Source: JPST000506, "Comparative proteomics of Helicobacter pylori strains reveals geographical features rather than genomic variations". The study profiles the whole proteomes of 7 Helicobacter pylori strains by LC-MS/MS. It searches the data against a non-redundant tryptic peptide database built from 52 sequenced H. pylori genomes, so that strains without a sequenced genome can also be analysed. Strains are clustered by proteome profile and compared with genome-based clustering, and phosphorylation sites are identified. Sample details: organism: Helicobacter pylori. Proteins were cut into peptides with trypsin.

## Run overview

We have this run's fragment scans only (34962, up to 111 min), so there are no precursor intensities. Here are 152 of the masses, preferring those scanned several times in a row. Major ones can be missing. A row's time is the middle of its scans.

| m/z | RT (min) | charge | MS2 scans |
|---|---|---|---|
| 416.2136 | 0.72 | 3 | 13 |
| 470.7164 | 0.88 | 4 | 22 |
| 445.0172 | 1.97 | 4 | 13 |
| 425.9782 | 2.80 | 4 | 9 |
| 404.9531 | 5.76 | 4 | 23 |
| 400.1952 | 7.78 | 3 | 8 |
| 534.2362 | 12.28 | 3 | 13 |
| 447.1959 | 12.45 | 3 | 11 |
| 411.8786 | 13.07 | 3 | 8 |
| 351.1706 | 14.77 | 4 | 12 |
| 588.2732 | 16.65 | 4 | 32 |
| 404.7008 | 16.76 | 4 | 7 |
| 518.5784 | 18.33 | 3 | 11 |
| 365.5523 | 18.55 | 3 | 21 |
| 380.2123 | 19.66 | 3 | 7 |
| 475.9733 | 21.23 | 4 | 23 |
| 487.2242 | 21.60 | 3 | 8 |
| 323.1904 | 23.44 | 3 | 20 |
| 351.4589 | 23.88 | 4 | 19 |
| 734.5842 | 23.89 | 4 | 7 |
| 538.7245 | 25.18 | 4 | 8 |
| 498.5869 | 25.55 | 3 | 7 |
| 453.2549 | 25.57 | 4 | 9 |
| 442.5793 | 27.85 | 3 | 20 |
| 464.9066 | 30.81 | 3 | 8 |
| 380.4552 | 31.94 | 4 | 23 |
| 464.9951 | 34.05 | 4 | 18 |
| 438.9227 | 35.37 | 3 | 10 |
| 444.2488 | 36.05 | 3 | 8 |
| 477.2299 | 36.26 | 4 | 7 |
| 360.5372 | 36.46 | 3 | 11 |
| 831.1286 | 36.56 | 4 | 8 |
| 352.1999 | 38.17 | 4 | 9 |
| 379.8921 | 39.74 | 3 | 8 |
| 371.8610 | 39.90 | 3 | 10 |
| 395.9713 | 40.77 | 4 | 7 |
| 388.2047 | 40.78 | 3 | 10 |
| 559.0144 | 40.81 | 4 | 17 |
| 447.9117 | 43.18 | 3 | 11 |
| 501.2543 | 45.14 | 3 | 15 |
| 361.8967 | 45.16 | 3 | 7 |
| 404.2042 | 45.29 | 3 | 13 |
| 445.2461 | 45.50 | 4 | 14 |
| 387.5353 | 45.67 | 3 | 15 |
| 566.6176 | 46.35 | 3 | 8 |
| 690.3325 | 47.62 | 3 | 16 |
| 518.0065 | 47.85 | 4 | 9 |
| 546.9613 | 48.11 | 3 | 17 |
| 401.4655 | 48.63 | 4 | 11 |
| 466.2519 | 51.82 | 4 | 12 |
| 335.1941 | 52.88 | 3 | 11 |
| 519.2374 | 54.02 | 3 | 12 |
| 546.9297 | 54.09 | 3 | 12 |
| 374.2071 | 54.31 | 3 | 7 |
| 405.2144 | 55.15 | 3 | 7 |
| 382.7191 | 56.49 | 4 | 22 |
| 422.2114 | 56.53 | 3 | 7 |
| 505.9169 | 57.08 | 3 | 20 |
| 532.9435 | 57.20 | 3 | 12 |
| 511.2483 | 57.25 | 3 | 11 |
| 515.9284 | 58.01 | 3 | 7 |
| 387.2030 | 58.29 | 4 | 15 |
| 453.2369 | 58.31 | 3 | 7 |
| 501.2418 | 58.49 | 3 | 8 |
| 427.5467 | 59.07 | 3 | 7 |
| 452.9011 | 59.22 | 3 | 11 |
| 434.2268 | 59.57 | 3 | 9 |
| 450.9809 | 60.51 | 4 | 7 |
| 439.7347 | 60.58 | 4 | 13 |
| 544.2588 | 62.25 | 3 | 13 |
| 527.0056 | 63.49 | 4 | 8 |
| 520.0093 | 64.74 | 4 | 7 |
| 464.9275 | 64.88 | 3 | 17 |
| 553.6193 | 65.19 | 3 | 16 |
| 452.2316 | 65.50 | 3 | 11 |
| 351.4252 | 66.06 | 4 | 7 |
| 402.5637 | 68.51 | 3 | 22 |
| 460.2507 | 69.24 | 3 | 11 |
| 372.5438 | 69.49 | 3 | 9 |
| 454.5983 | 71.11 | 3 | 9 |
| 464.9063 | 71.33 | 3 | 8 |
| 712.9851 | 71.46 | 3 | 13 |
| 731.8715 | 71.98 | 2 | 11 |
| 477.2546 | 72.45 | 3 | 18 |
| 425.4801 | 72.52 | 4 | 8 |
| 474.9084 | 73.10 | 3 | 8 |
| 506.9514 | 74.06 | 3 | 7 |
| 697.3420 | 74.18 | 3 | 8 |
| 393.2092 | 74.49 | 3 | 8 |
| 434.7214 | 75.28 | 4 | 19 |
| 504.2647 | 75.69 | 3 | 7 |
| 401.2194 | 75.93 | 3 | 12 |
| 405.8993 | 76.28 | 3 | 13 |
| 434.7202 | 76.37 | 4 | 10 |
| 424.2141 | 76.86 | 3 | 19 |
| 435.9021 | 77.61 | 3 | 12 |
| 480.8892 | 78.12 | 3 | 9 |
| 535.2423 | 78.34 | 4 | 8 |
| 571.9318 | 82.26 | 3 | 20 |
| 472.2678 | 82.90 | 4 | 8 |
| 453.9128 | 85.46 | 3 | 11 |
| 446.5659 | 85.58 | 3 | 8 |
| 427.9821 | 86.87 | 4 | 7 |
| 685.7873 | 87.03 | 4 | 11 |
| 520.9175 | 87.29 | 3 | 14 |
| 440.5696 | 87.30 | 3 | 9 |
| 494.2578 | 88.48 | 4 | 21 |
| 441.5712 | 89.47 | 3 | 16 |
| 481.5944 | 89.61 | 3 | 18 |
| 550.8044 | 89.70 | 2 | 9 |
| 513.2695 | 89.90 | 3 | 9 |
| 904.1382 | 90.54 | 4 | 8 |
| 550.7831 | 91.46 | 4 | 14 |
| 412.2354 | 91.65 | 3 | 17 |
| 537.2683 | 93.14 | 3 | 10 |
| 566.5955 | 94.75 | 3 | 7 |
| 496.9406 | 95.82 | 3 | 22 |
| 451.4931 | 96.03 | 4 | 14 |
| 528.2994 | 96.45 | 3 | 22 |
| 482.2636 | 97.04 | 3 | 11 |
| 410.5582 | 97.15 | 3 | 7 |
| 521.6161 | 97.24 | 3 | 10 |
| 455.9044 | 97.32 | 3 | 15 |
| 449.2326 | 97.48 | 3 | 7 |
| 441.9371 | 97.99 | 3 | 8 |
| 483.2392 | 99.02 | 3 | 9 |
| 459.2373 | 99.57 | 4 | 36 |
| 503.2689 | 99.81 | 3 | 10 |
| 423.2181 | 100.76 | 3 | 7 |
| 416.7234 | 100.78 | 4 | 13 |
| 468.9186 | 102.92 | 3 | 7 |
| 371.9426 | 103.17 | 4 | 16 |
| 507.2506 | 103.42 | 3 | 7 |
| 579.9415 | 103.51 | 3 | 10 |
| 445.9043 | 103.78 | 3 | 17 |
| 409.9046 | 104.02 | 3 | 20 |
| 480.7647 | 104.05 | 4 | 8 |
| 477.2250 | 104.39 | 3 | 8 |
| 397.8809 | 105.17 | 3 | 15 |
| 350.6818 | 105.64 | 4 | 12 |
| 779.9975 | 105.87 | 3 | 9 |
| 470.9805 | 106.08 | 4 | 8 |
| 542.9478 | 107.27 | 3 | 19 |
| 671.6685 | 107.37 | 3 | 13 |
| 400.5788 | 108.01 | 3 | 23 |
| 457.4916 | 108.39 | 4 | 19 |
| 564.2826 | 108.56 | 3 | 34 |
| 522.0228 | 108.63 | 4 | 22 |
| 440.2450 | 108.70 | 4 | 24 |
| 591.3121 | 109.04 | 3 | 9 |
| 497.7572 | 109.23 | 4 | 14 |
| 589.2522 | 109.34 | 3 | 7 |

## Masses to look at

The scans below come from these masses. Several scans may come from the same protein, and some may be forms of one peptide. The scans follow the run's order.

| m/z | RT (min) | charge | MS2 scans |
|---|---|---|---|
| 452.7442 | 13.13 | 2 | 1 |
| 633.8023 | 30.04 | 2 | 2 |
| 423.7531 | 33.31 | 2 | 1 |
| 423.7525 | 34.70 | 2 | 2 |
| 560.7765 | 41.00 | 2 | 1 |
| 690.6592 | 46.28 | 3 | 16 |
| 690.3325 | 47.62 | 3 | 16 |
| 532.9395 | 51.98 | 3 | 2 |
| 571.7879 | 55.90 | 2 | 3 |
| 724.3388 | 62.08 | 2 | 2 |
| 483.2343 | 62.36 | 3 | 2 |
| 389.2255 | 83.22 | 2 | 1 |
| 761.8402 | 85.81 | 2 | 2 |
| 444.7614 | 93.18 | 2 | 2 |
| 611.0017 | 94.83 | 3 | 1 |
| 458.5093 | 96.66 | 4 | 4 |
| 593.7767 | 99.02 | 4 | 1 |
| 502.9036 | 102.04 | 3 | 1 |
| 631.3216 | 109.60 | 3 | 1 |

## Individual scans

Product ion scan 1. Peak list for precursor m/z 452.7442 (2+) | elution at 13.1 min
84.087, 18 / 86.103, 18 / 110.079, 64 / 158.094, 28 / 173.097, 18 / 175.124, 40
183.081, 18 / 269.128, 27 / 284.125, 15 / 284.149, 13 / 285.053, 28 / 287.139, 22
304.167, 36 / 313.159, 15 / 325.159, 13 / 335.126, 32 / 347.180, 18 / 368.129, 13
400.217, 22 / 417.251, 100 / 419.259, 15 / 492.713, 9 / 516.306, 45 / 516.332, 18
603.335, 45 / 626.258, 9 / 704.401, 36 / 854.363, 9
Candidate sequences:
1. EATSVLER (almost certain)
Protein: Probable iron chelatin transport ATP-binding protein HP_0888 (HP_0888, O05732) (or a close relative)
Fragment ions:
mz,ion
158.094,y1-NH3
173.097,a2
175.124,y1
183.081,b2-H2O
284.125,b3-H2O
287.139,y2-NH3
304.167,y2
400.217,y3-NH3
417.251,y3
516.306,y4
603.335,y5
704.401,y6

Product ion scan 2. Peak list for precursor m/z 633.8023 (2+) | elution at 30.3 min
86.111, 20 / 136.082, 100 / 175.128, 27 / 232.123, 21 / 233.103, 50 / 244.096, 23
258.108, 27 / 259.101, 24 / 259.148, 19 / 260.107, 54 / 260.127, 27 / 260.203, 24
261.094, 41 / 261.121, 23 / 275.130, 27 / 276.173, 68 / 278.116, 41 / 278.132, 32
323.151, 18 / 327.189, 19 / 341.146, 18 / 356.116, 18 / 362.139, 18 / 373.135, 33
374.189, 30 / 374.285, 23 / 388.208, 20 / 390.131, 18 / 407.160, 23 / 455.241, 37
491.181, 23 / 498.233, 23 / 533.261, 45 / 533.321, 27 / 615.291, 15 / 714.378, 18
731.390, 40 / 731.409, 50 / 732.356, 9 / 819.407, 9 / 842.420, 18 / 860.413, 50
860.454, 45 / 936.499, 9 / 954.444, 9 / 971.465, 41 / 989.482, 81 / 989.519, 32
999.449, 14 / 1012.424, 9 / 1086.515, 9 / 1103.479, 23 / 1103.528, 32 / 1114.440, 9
Candidate sequences:
1. YNEEVVQETR (almost certain)
Protein: Aspartyl/glutamyl-tRNA(Asn/Gln) amidotransferase subunit B (gatB, O25372)
Fragment ions:
mz,ion
260.107,b2-H2O
276.173,y2
278.116,b2
373.135,NEE internal
390.131,b3-NH3
407.160,b3
533.261,y4
714.378,y6-NH3
731.409,y6
842.420,y7-H2O
860.454,y7
971.465,y8-H2O
989.482,y8
1086.515,y9-NH3
1103.528,y9

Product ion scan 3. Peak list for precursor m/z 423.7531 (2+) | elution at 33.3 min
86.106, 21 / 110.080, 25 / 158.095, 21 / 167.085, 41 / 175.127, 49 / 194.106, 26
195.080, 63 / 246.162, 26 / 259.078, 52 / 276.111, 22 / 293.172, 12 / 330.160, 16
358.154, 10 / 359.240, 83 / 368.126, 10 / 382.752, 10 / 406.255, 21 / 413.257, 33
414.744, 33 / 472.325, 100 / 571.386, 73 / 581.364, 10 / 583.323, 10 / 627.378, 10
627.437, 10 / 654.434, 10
Candidate sequences:
1. QM[Oxidation]VLLAR (almost certain)
Protein: Probable iron chelatin transport ATP-binding protein HP_0888 (HP_0888, O05732) (or a close relative)
Fragment ions:
mz,ion
158.095,y1-NH3
259.078,b2-NH3
359.240,y3
414.744,precursor-H2O++
472.325,y4
571.386,y5
583.323,b5-H2O
654.434,y6-CH4SO

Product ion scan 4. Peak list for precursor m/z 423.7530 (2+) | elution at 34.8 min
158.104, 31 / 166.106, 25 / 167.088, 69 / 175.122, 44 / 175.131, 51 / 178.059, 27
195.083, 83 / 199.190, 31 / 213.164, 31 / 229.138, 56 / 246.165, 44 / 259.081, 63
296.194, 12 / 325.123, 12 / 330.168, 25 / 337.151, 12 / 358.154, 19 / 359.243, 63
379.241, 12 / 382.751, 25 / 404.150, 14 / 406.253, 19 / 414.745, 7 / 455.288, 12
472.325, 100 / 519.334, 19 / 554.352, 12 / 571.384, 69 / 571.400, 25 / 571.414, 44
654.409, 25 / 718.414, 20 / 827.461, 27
Same precursor as scan 3, but 2 min later. Shared peaks include that scan's y3, y4 and y5.
Candidate sequences:
1. QM[Oxidation]VLLAR (almost certain)
Protein: Probable iron chelatin transport ATP-binding protein HP_0888 (HP_0888, O05732) (or a close relative)
Fragment ions:
mz,ion
175.122,y1
259.081,b2-NH3
358.154,b3-NH3
359.243,y3
414.745,precursor-H2O++
472.325,y4
571.400,y5
718.414,y6

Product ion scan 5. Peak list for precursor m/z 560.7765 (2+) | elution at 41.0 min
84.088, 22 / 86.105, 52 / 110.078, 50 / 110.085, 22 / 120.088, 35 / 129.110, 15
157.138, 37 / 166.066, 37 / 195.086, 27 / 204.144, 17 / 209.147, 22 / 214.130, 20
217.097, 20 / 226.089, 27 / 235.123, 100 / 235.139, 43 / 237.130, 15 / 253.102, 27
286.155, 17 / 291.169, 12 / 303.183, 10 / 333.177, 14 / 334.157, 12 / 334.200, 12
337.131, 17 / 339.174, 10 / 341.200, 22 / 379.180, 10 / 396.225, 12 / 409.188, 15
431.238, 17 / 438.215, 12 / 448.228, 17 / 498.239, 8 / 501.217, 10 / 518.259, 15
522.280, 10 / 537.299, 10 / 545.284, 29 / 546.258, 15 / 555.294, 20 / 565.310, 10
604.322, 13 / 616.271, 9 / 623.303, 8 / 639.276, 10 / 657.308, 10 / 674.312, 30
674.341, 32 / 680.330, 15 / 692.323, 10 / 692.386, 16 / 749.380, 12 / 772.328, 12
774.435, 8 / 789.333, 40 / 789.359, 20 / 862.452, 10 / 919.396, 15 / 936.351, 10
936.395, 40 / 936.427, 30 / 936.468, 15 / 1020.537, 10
Candidate sequences:
1. AIFDENQQR (highly likely)
Protein: Agmatine deiminase (HGK51_00240, A0ABD7CA78)
Fragment ions:
mz,ion
157.138,a2
286.155,y2-NH3
303.183,y2
431.238,y3
545.284,y4
657.308,y5-NH3
674.312,y5
772.328,y6-NH3
789.359,y6
919.396,y7-NH3
936.427,y7

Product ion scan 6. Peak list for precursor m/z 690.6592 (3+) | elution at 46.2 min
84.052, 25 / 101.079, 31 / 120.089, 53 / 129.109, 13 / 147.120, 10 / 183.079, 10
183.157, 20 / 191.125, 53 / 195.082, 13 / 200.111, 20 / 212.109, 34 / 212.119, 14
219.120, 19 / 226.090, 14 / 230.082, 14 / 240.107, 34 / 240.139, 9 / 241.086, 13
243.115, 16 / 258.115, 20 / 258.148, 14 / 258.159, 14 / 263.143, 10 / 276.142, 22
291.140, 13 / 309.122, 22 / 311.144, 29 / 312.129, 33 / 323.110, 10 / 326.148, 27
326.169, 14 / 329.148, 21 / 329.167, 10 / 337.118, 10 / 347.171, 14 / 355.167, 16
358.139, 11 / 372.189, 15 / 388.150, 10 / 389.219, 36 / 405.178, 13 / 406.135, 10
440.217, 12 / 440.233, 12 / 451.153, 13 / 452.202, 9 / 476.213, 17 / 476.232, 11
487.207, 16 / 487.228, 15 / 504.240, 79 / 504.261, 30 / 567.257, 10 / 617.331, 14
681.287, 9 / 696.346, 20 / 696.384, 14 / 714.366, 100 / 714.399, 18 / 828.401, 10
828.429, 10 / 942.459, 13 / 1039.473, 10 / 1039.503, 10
Candidate sequences:
1. AFQEAQQNNPNNPIN[Deamidated]NQK (highly likely)
Protein: a variant or close relative of 3-dehydroquinate dehydratase (aroQ, Q48255)
Fragment ions:
mz,ion
258.148,y2-NH3
326.169,PIN[Deamidated] internal
329.148,QEA internal
329.167,b3-H2O
347.171,b3
372.189,y3-NH3
389.219,y3
405.178,FQE internal
476.213,b4
487.207,y4-NH3
504.240,y4
617.331,y5
714.366,y6
828.429,y7
942.459,y8
1039.503,y9

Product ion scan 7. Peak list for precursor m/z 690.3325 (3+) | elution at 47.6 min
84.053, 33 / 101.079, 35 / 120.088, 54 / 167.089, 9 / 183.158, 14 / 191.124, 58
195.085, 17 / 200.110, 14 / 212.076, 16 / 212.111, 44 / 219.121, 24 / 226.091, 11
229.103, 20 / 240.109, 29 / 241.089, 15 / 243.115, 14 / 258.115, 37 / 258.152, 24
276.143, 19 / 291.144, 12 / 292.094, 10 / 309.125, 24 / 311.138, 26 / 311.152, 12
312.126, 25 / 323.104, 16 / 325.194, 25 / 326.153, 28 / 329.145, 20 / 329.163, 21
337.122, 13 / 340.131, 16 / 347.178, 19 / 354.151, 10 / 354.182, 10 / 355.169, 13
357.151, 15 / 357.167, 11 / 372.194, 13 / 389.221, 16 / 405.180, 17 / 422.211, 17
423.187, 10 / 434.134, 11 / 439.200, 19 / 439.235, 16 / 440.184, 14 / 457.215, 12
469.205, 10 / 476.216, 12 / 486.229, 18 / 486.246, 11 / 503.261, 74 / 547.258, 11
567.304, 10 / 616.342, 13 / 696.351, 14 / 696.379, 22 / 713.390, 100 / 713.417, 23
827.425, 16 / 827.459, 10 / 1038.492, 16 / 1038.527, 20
Relative to scan 6, this peptide measures about 0.98 Da lighter. Shared peaks include that scan's b3, b4 and y3. Moved by the same mass: scan 6's y4 to 503.261, y5 to 616.342, y6 to 713.390, y9 to 1038.527.
Candidate sequences:
1. AFQEAQQNNPNNPINNQK (almost certain)
Protein: a variant or close relative of 3-dehydroquinate dehydratase (aroQ, Q48255)
Fragment ions:
mz,ion
311.138,QEA-H2O internal
329.145,QEA internal
329.163,b3-H2O
347.178,b3
357.151,QNN internal
372.194,y3-NH3
389.221,y3
405.180,FQE internal
439.235,NNPI internal
476.216,b4
486.229,y4-NH3
503.261,y4
547.258,b5
616.342,y5
696.379,y6-NH3
713.390,y6
827.425,y7
1038.527,y9

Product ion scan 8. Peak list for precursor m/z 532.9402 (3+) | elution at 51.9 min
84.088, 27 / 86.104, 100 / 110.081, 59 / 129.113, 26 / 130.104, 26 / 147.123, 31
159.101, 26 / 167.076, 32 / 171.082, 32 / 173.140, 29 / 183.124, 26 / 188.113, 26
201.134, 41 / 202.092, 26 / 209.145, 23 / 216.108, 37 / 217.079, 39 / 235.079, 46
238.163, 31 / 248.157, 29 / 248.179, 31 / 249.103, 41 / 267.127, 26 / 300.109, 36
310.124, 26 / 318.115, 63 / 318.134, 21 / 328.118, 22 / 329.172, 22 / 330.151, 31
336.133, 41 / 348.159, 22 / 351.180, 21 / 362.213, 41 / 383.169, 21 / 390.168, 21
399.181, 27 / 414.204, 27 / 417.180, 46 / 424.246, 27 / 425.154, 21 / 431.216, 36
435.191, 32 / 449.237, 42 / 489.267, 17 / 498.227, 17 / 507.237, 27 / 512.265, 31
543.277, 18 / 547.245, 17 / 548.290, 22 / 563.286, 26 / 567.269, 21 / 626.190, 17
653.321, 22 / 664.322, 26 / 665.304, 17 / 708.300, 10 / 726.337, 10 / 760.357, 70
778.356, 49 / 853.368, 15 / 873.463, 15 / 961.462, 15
Candidate sequences:
1. VTM[Oxidation]SLASINTNSNTK (almost certain)
Protein: Energy transducer TonB (BIZ48_04430, A0A1Q9J920)
Fragment ions:
mz,ion
248.157,y2
330.151,b3-H2O
348.159,b3
417.180,b4-H2O
431.216,y4-H2O
435.191,b4
449.237,y4
563.286,y5
664.322,y6
760.357,y7-H2O
778.356,y7
961.462,y9-NH3

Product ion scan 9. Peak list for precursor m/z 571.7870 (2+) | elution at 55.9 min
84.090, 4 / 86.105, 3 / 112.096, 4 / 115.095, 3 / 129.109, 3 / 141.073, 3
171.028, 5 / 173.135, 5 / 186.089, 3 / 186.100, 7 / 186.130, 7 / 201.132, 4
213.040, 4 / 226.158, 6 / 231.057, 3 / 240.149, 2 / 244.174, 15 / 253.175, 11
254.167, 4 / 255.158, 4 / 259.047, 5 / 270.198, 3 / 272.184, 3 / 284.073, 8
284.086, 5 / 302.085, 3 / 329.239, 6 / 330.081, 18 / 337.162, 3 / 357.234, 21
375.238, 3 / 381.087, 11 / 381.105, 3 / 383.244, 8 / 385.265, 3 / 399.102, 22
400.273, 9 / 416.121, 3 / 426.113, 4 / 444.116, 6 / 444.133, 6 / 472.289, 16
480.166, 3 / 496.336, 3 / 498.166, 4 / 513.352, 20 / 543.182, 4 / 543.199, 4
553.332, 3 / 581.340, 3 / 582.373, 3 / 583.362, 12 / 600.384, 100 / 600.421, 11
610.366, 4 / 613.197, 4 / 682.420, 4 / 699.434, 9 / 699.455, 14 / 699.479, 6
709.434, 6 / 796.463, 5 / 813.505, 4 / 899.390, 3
Candidate sequences:
1. C[Pyro-carbamidomethyl]DANVSIRPK (more likely than not)
Protein: Aspartyl/glutamyl-tRNA(Asn/Gln) amidotransferase subunit B (gatB, O25372), if the peptide is right
Fragment ions:
mz,ion
186.089,AN internal
302.085,a3
330.081,b3
383.244,y3-NH3
400.273,y3
426.113,b4-H2O
444.116,b4
513.352,y4
543.182,b5
582.373,y5-H2O
583.362,y5-NH3
600.384,y5
613.197,b6-NH3
682.420,y6-NH3
699.455,y6
796.463,y7-NH3
813.505,y7
899.390,b8

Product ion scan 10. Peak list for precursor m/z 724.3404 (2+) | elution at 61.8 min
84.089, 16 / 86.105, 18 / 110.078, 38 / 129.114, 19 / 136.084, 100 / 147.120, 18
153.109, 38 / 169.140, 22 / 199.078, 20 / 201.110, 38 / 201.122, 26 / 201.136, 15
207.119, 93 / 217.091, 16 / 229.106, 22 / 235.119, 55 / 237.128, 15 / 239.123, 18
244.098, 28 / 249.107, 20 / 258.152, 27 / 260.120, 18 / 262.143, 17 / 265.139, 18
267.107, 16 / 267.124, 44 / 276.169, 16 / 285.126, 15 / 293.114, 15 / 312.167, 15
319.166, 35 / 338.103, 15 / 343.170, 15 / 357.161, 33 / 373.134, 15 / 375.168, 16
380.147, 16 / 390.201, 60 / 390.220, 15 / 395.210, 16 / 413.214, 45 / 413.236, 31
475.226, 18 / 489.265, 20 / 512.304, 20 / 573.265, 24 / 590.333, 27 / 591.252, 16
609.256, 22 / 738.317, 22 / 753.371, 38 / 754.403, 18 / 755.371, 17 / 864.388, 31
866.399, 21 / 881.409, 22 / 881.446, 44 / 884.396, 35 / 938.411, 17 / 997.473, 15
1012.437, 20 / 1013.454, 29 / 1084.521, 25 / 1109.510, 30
Candidate sequences:
1. AYESIENEVHEK (highly likely)
Protein: Competence protein (AA973_05590, A0A024C9F8)
Fragment ions:
mz,ion
395.210,y3-H2O
413.214,y3
755.371,y6
866.399,y7-H2O
884.396,y7
1084.521,y9

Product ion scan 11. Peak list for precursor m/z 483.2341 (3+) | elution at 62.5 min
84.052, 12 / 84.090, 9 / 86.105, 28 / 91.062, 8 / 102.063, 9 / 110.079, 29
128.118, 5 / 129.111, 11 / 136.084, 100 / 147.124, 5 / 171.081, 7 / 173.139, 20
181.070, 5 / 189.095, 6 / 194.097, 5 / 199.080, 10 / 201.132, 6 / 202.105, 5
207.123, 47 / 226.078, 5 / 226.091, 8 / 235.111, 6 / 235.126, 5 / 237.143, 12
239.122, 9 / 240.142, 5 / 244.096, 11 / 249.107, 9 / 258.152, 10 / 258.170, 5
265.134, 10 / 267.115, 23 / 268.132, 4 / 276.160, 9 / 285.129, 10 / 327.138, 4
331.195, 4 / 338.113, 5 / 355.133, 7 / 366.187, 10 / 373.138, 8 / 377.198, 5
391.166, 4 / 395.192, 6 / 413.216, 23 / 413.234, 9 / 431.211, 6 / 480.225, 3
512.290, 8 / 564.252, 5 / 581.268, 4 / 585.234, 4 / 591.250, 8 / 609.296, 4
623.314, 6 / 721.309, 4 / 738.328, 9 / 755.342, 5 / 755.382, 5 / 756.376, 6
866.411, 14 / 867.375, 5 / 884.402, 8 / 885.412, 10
Same neutral mass as scan 10, in a different charge state. The peaks in common include that scan's y3, y6 and y7.
Candidate sequences:
1. AYESIENEVHEK (highly likely)
Protein: Competence protein (AA973_05590, A0A024C9F8)
Fragment ions:
mz,ion
235.111,b2
258.152,y2-H2O
276.160,y2
413.216,y3
512.290,y4
623.314,y5-H2O
755.382,y6
866.411,y7-H2O
884.402,y7

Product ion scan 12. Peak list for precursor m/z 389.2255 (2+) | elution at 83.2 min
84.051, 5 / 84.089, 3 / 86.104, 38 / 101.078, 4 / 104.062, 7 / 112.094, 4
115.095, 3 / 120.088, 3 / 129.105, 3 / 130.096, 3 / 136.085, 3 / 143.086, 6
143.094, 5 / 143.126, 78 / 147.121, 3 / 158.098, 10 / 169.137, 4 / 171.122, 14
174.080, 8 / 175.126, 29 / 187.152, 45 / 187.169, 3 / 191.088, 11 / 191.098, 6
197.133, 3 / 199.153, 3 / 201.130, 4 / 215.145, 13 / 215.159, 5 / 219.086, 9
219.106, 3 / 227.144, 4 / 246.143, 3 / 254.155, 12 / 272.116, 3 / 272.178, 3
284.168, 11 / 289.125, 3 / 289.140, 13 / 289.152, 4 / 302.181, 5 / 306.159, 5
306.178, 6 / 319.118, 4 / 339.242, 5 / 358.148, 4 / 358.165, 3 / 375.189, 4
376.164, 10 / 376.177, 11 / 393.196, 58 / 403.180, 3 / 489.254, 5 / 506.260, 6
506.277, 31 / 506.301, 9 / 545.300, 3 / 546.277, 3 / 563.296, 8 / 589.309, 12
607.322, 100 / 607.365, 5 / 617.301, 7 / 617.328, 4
Candidate sequences:
1. GITLSMR (almost certain)
Protein: Aspartyl/glutamyl-tRNA(Asn/Gln) amidotransferase subunit B (gatB, O25372)
Fragment ions:
mz,ion
254.155,b3-H2O
306.159,y2
376.164,y3-NH3
393.196,y3
489.254,y4-NH3
506.277,y4
589.309,y5-H2O
607.322,y5

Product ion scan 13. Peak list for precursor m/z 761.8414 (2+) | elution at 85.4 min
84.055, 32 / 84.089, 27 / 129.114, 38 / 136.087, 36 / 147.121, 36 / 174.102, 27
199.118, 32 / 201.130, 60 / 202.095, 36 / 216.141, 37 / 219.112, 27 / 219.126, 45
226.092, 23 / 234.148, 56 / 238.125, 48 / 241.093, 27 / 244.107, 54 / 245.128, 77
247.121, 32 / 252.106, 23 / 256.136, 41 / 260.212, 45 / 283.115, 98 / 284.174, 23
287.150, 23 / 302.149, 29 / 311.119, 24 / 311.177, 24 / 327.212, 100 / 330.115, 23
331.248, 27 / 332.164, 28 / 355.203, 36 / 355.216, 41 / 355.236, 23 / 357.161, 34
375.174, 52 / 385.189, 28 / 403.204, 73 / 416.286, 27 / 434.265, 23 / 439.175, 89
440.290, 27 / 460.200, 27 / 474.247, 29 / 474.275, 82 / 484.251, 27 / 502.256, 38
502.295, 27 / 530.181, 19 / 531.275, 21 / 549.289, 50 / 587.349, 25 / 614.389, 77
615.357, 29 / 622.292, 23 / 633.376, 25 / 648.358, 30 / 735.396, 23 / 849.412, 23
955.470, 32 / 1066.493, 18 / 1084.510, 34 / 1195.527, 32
Candidate sequences:
1. M[Oxidation]YQEGYSVDSISK (almost certain)
Protein: Membrane protein (AA977_07095, A0A1A9HGJ1)
Fragment ions:
mz,ion
234.148,y2
283.115,a2
434.265,y4
531.275,y5-H2O
549.289,y5
648.358,y6
735.396,y7
955.470,y9
1066.493,y10-H2O
1084.510,y10
1195.527,y11-NH3

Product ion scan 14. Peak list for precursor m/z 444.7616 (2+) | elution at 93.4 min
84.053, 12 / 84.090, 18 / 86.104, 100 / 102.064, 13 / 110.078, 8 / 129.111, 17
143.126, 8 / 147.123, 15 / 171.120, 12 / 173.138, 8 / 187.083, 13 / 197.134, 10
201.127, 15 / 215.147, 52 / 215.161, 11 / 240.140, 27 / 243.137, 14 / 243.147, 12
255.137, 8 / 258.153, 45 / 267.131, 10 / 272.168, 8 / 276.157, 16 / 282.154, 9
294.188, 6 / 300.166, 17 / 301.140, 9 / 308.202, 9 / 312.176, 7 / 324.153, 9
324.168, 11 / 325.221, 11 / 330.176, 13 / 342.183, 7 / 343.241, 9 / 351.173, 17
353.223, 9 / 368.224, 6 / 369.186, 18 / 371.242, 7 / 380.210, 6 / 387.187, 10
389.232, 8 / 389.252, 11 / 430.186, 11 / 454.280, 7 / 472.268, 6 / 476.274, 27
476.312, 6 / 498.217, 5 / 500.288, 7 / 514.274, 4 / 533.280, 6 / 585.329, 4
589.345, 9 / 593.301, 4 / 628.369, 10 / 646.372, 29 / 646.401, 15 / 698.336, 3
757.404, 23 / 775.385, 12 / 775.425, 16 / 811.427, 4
Candidate sequences:
1. LEGLSLEK (about even)
2. LEGISLEK (about even)
Mass alone cannot separate the I and L versions.
Protein: Membrane protein (AA977_07095, A0A1A9HGJ1)
Fragment ions under the best match:
mz,ion
243.137,b2
276.157,y2
389.232,y3
476.274,y4
589.345,y5
628.369,y6-H2O
646.372,y6
757.404,y7-H2O
775.425,y7

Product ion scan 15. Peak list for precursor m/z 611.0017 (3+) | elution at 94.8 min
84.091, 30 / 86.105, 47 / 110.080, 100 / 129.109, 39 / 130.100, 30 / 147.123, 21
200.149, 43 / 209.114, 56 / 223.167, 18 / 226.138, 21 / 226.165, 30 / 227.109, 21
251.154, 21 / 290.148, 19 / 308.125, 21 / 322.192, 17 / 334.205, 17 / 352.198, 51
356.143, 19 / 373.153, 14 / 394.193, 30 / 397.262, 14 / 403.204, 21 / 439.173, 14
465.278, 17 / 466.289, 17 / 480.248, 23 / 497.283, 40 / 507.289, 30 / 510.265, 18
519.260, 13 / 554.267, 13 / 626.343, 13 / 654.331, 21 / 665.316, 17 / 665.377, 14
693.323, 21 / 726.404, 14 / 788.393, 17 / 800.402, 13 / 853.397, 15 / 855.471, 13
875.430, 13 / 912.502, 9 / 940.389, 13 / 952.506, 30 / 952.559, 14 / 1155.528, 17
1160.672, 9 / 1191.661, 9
Candidate sequences:
1. NAAHLFPKPEETVHLK (highly likely)
Protein: Energy transducer TonB (BIZ48_04430, A0A1Q9J920)
Fragment ions:
mz,ion
397.262,y3
626.343,a6
654.331,b6
726.404,y6
855.471,y7
952.506,y8

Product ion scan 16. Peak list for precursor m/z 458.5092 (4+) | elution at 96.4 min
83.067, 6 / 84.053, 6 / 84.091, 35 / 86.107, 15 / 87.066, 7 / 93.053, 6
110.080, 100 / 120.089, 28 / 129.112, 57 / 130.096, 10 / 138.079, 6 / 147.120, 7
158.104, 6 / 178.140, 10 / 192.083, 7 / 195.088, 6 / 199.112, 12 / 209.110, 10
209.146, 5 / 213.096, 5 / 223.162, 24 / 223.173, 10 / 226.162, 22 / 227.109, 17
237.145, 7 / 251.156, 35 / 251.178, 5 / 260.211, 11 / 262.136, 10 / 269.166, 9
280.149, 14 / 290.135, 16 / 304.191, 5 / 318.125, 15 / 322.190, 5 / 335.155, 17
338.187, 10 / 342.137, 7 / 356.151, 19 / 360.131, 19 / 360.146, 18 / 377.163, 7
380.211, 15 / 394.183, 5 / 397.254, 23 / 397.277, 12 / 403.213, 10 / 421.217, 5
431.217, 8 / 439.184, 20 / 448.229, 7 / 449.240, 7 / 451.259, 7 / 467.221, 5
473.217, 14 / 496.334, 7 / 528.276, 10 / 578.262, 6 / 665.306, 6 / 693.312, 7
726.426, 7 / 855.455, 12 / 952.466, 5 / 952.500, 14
The same neutral mass as scan 15, at another charge, but 2 min later. The peaks in common include that scan's y3, y7 and y8.
Candidate sequences:
1. NAAHLFPKPEETVHLK (highly likely)
Protein: Energy transducer TonB (BIZ48_04430, A0A1Q9J920)
Fragment ions:
mz,ion
377.163,b4-NH3
394.183,b4
397.254,y3
496.334,y4
726.426,y6
855.455,y7
952.500,y8

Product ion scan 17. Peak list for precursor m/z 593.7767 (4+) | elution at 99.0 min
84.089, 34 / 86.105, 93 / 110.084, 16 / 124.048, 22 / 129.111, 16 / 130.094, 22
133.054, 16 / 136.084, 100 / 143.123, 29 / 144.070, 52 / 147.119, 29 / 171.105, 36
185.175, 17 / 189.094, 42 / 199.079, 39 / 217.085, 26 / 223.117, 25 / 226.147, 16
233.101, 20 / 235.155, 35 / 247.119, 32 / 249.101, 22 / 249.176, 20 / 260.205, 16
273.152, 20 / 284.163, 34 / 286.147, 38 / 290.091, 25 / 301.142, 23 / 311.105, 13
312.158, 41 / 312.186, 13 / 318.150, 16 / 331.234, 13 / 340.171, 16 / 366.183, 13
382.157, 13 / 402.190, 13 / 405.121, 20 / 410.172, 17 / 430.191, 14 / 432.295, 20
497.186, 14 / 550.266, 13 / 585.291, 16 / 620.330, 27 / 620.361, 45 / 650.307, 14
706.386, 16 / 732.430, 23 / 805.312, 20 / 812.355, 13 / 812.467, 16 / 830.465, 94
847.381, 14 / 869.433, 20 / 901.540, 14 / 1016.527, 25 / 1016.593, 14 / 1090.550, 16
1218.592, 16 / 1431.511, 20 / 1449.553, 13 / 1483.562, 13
Candidate sequences:
1. DTIVYSAC[Carbamidomethyl]EDKNDEHYTALK (about even)
Protein: Agmatine deiminase (HGK51_00240, A0ABD7CA78), if the peptide is right
Fragment ions:
mz,ion
217.085,b2
312.158,b3-H2O
331.234,y3
847.381,y14++
1218.592,y10

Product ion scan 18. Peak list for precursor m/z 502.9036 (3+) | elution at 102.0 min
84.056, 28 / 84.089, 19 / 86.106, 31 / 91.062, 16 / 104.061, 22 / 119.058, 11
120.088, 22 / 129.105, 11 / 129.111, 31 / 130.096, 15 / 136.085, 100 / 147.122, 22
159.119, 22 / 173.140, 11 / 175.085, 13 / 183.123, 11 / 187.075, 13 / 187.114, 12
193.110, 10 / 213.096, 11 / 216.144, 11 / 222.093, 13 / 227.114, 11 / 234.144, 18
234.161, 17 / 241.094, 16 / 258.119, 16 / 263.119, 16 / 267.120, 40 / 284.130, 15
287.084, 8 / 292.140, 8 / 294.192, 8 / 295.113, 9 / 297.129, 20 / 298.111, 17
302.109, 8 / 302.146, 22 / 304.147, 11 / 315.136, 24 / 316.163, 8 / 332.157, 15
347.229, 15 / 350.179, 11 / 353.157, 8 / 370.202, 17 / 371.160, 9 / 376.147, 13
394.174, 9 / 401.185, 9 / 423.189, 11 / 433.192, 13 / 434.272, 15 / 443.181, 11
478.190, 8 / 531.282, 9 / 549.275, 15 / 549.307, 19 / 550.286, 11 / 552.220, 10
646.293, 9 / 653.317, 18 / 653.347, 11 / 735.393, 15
Candidate sequences:
1. MYQEGYSVDSISK (highly likely)
Protein: Membrane protein (AA977_07095, A0A1A9HGJ1)
Fragment ions:
mz,ion
234.144,y2
267.120,a2
295.113,b2
316.163,y6-NH3++
347.229,y3
531.282,y5-H2O
552.220,b4
735.393,y7

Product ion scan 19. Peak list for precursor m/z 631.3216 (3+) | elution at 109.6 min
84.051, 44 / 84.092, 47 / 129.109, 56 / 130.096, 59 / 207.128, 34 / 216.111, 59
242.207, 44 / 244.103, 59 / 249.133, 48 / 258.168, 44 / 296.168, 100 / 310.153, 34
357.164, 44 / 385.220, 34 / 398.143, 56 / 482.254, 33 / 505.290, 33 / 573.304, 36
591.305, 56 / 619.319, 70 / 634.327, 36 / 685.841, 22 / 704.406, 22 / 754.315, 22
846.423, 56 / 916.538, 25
Candidate sequences:
1. NRNPHLNQNGIENMLK (highly likely)
Protein: a variant or close relative of Agmatine deiminase (HGK51_00240, A0ABD7CA78)
Fragment ions:
mz,ion
310.153,b5++
482.254,b4
505.290,y4
619.319,b5
634.327,y5
685.841,b12-NH3++
846.423,b7

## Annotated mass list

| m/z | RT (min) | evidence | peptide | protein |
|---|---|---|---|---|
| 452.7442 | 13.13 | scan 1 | EATSVLER | HP_0888 (or a close relative) |
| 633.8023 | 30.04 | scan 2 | YNEEVVQETR | gatB |
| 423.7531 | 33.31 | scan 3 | QM[Oxidation]VLLAR | HP_0888 (or a close relative) |
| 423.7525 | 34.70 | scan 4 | QM[Oxidation]VLLAR | HP_0888 (or a close relative) |
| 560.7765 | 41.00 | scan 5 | AIFDENQQR | Agmatine deiminase (A0ABD7CA78) |
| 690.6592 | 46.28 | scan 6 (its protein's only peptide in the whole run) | AFQEAQQNNPNNPIN[Deamidated]NQK | a variant or close relative of aroQ (rests on one peptide) |
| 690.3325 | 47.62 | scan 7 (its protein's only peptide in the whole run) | AFQEAQQNNPNNPINNQK | a variant or close relative of aroQ (rests on one peptide) |
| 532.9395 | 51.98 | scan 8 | VTM[Oxidation]SLASINTNSNTK | Energy transducer TonB (A0A1Q9J920) |
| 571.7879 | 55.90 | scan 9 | C[Pyro-carbamidomethyl]DANVSIRPK (uncertain) | gatB, if the peptide is right |
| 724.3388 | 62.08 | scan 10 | AYESIENEVHEK | Competence protein (A0A024C9F8) |
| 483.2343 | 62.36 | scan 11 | AYESIENEVHEK | Competence protein (A0A024C9F8) |
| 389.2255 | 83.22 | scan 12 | GITLSMR | gatB |
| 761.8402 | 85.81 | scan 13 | M[Oxidation]YQEGYSVDSISK | Membrane protein (A0A1A9HGJ1) |
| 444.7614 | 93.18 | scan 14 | LEGLSLEK (I or L uncertain) | Membrane protein (A0A1A9HGJ1) |
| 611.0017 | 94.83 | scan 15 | NAAHLFPKPEETVHLK | Energy transducer TonB (A0A1Q9J920) |
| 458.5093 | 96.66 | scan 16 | NAAHLFPKPEETVHLK | Energy transducer TonB (A0A1Q9J920) |
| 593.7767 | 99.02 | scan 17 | DTIVYSAC[Carbamidomethyl]EDKNDEHYTALK (uncertain) | Agmatine deiminase (A0ABD7CA78), if the peptide is right |
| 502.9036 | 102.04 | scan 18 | MYQEGYSVDSISK | Membrane protein (A0A1A9HGJ1) |
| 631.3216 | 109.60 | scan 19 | NRNPHLNQNGIENMLK | a variant or close relative of Agmatine deiminase (A0ABD7CA78) |

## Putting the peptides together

- Scans 1, 3 and 4: 2 peptides of Probable iron chelatin transport ATP-binding protein HP_0888 (HP_0888, O05732). These scans cover residues 119-126 and 146-152 of its 255 residues. Each could also come from a close relative.
- Scans 2 and 12: 2 peptides of Aspartyl/glutamyl-tRNA(Asn/Gln) amidotransferase subunit B (gatB, O25372). These scans cover residues 240-249 and 256-262 of its 474 residues. Scan 9 may belong here too.
- Scans 5 and 19: 2 peptides of Agmatine deiminase (HGK51_00240, A0ABD7CA78) or of its close relatives. Scan 17 may belong here too.
- Scans 8, 15 and 16: 2 peptides of Energy transducer TonB (BIZ48_04430, A0A1Q9J920). These scans cover residues 51-65 and 261-276 of its 286 residues.
- Scans 13, 14 and 18: 2 peptides of Membrane protein (AA977_07095, A0A1A9HGJ1). These scans cover residues 65-72 and 136-148 of its 168 residues.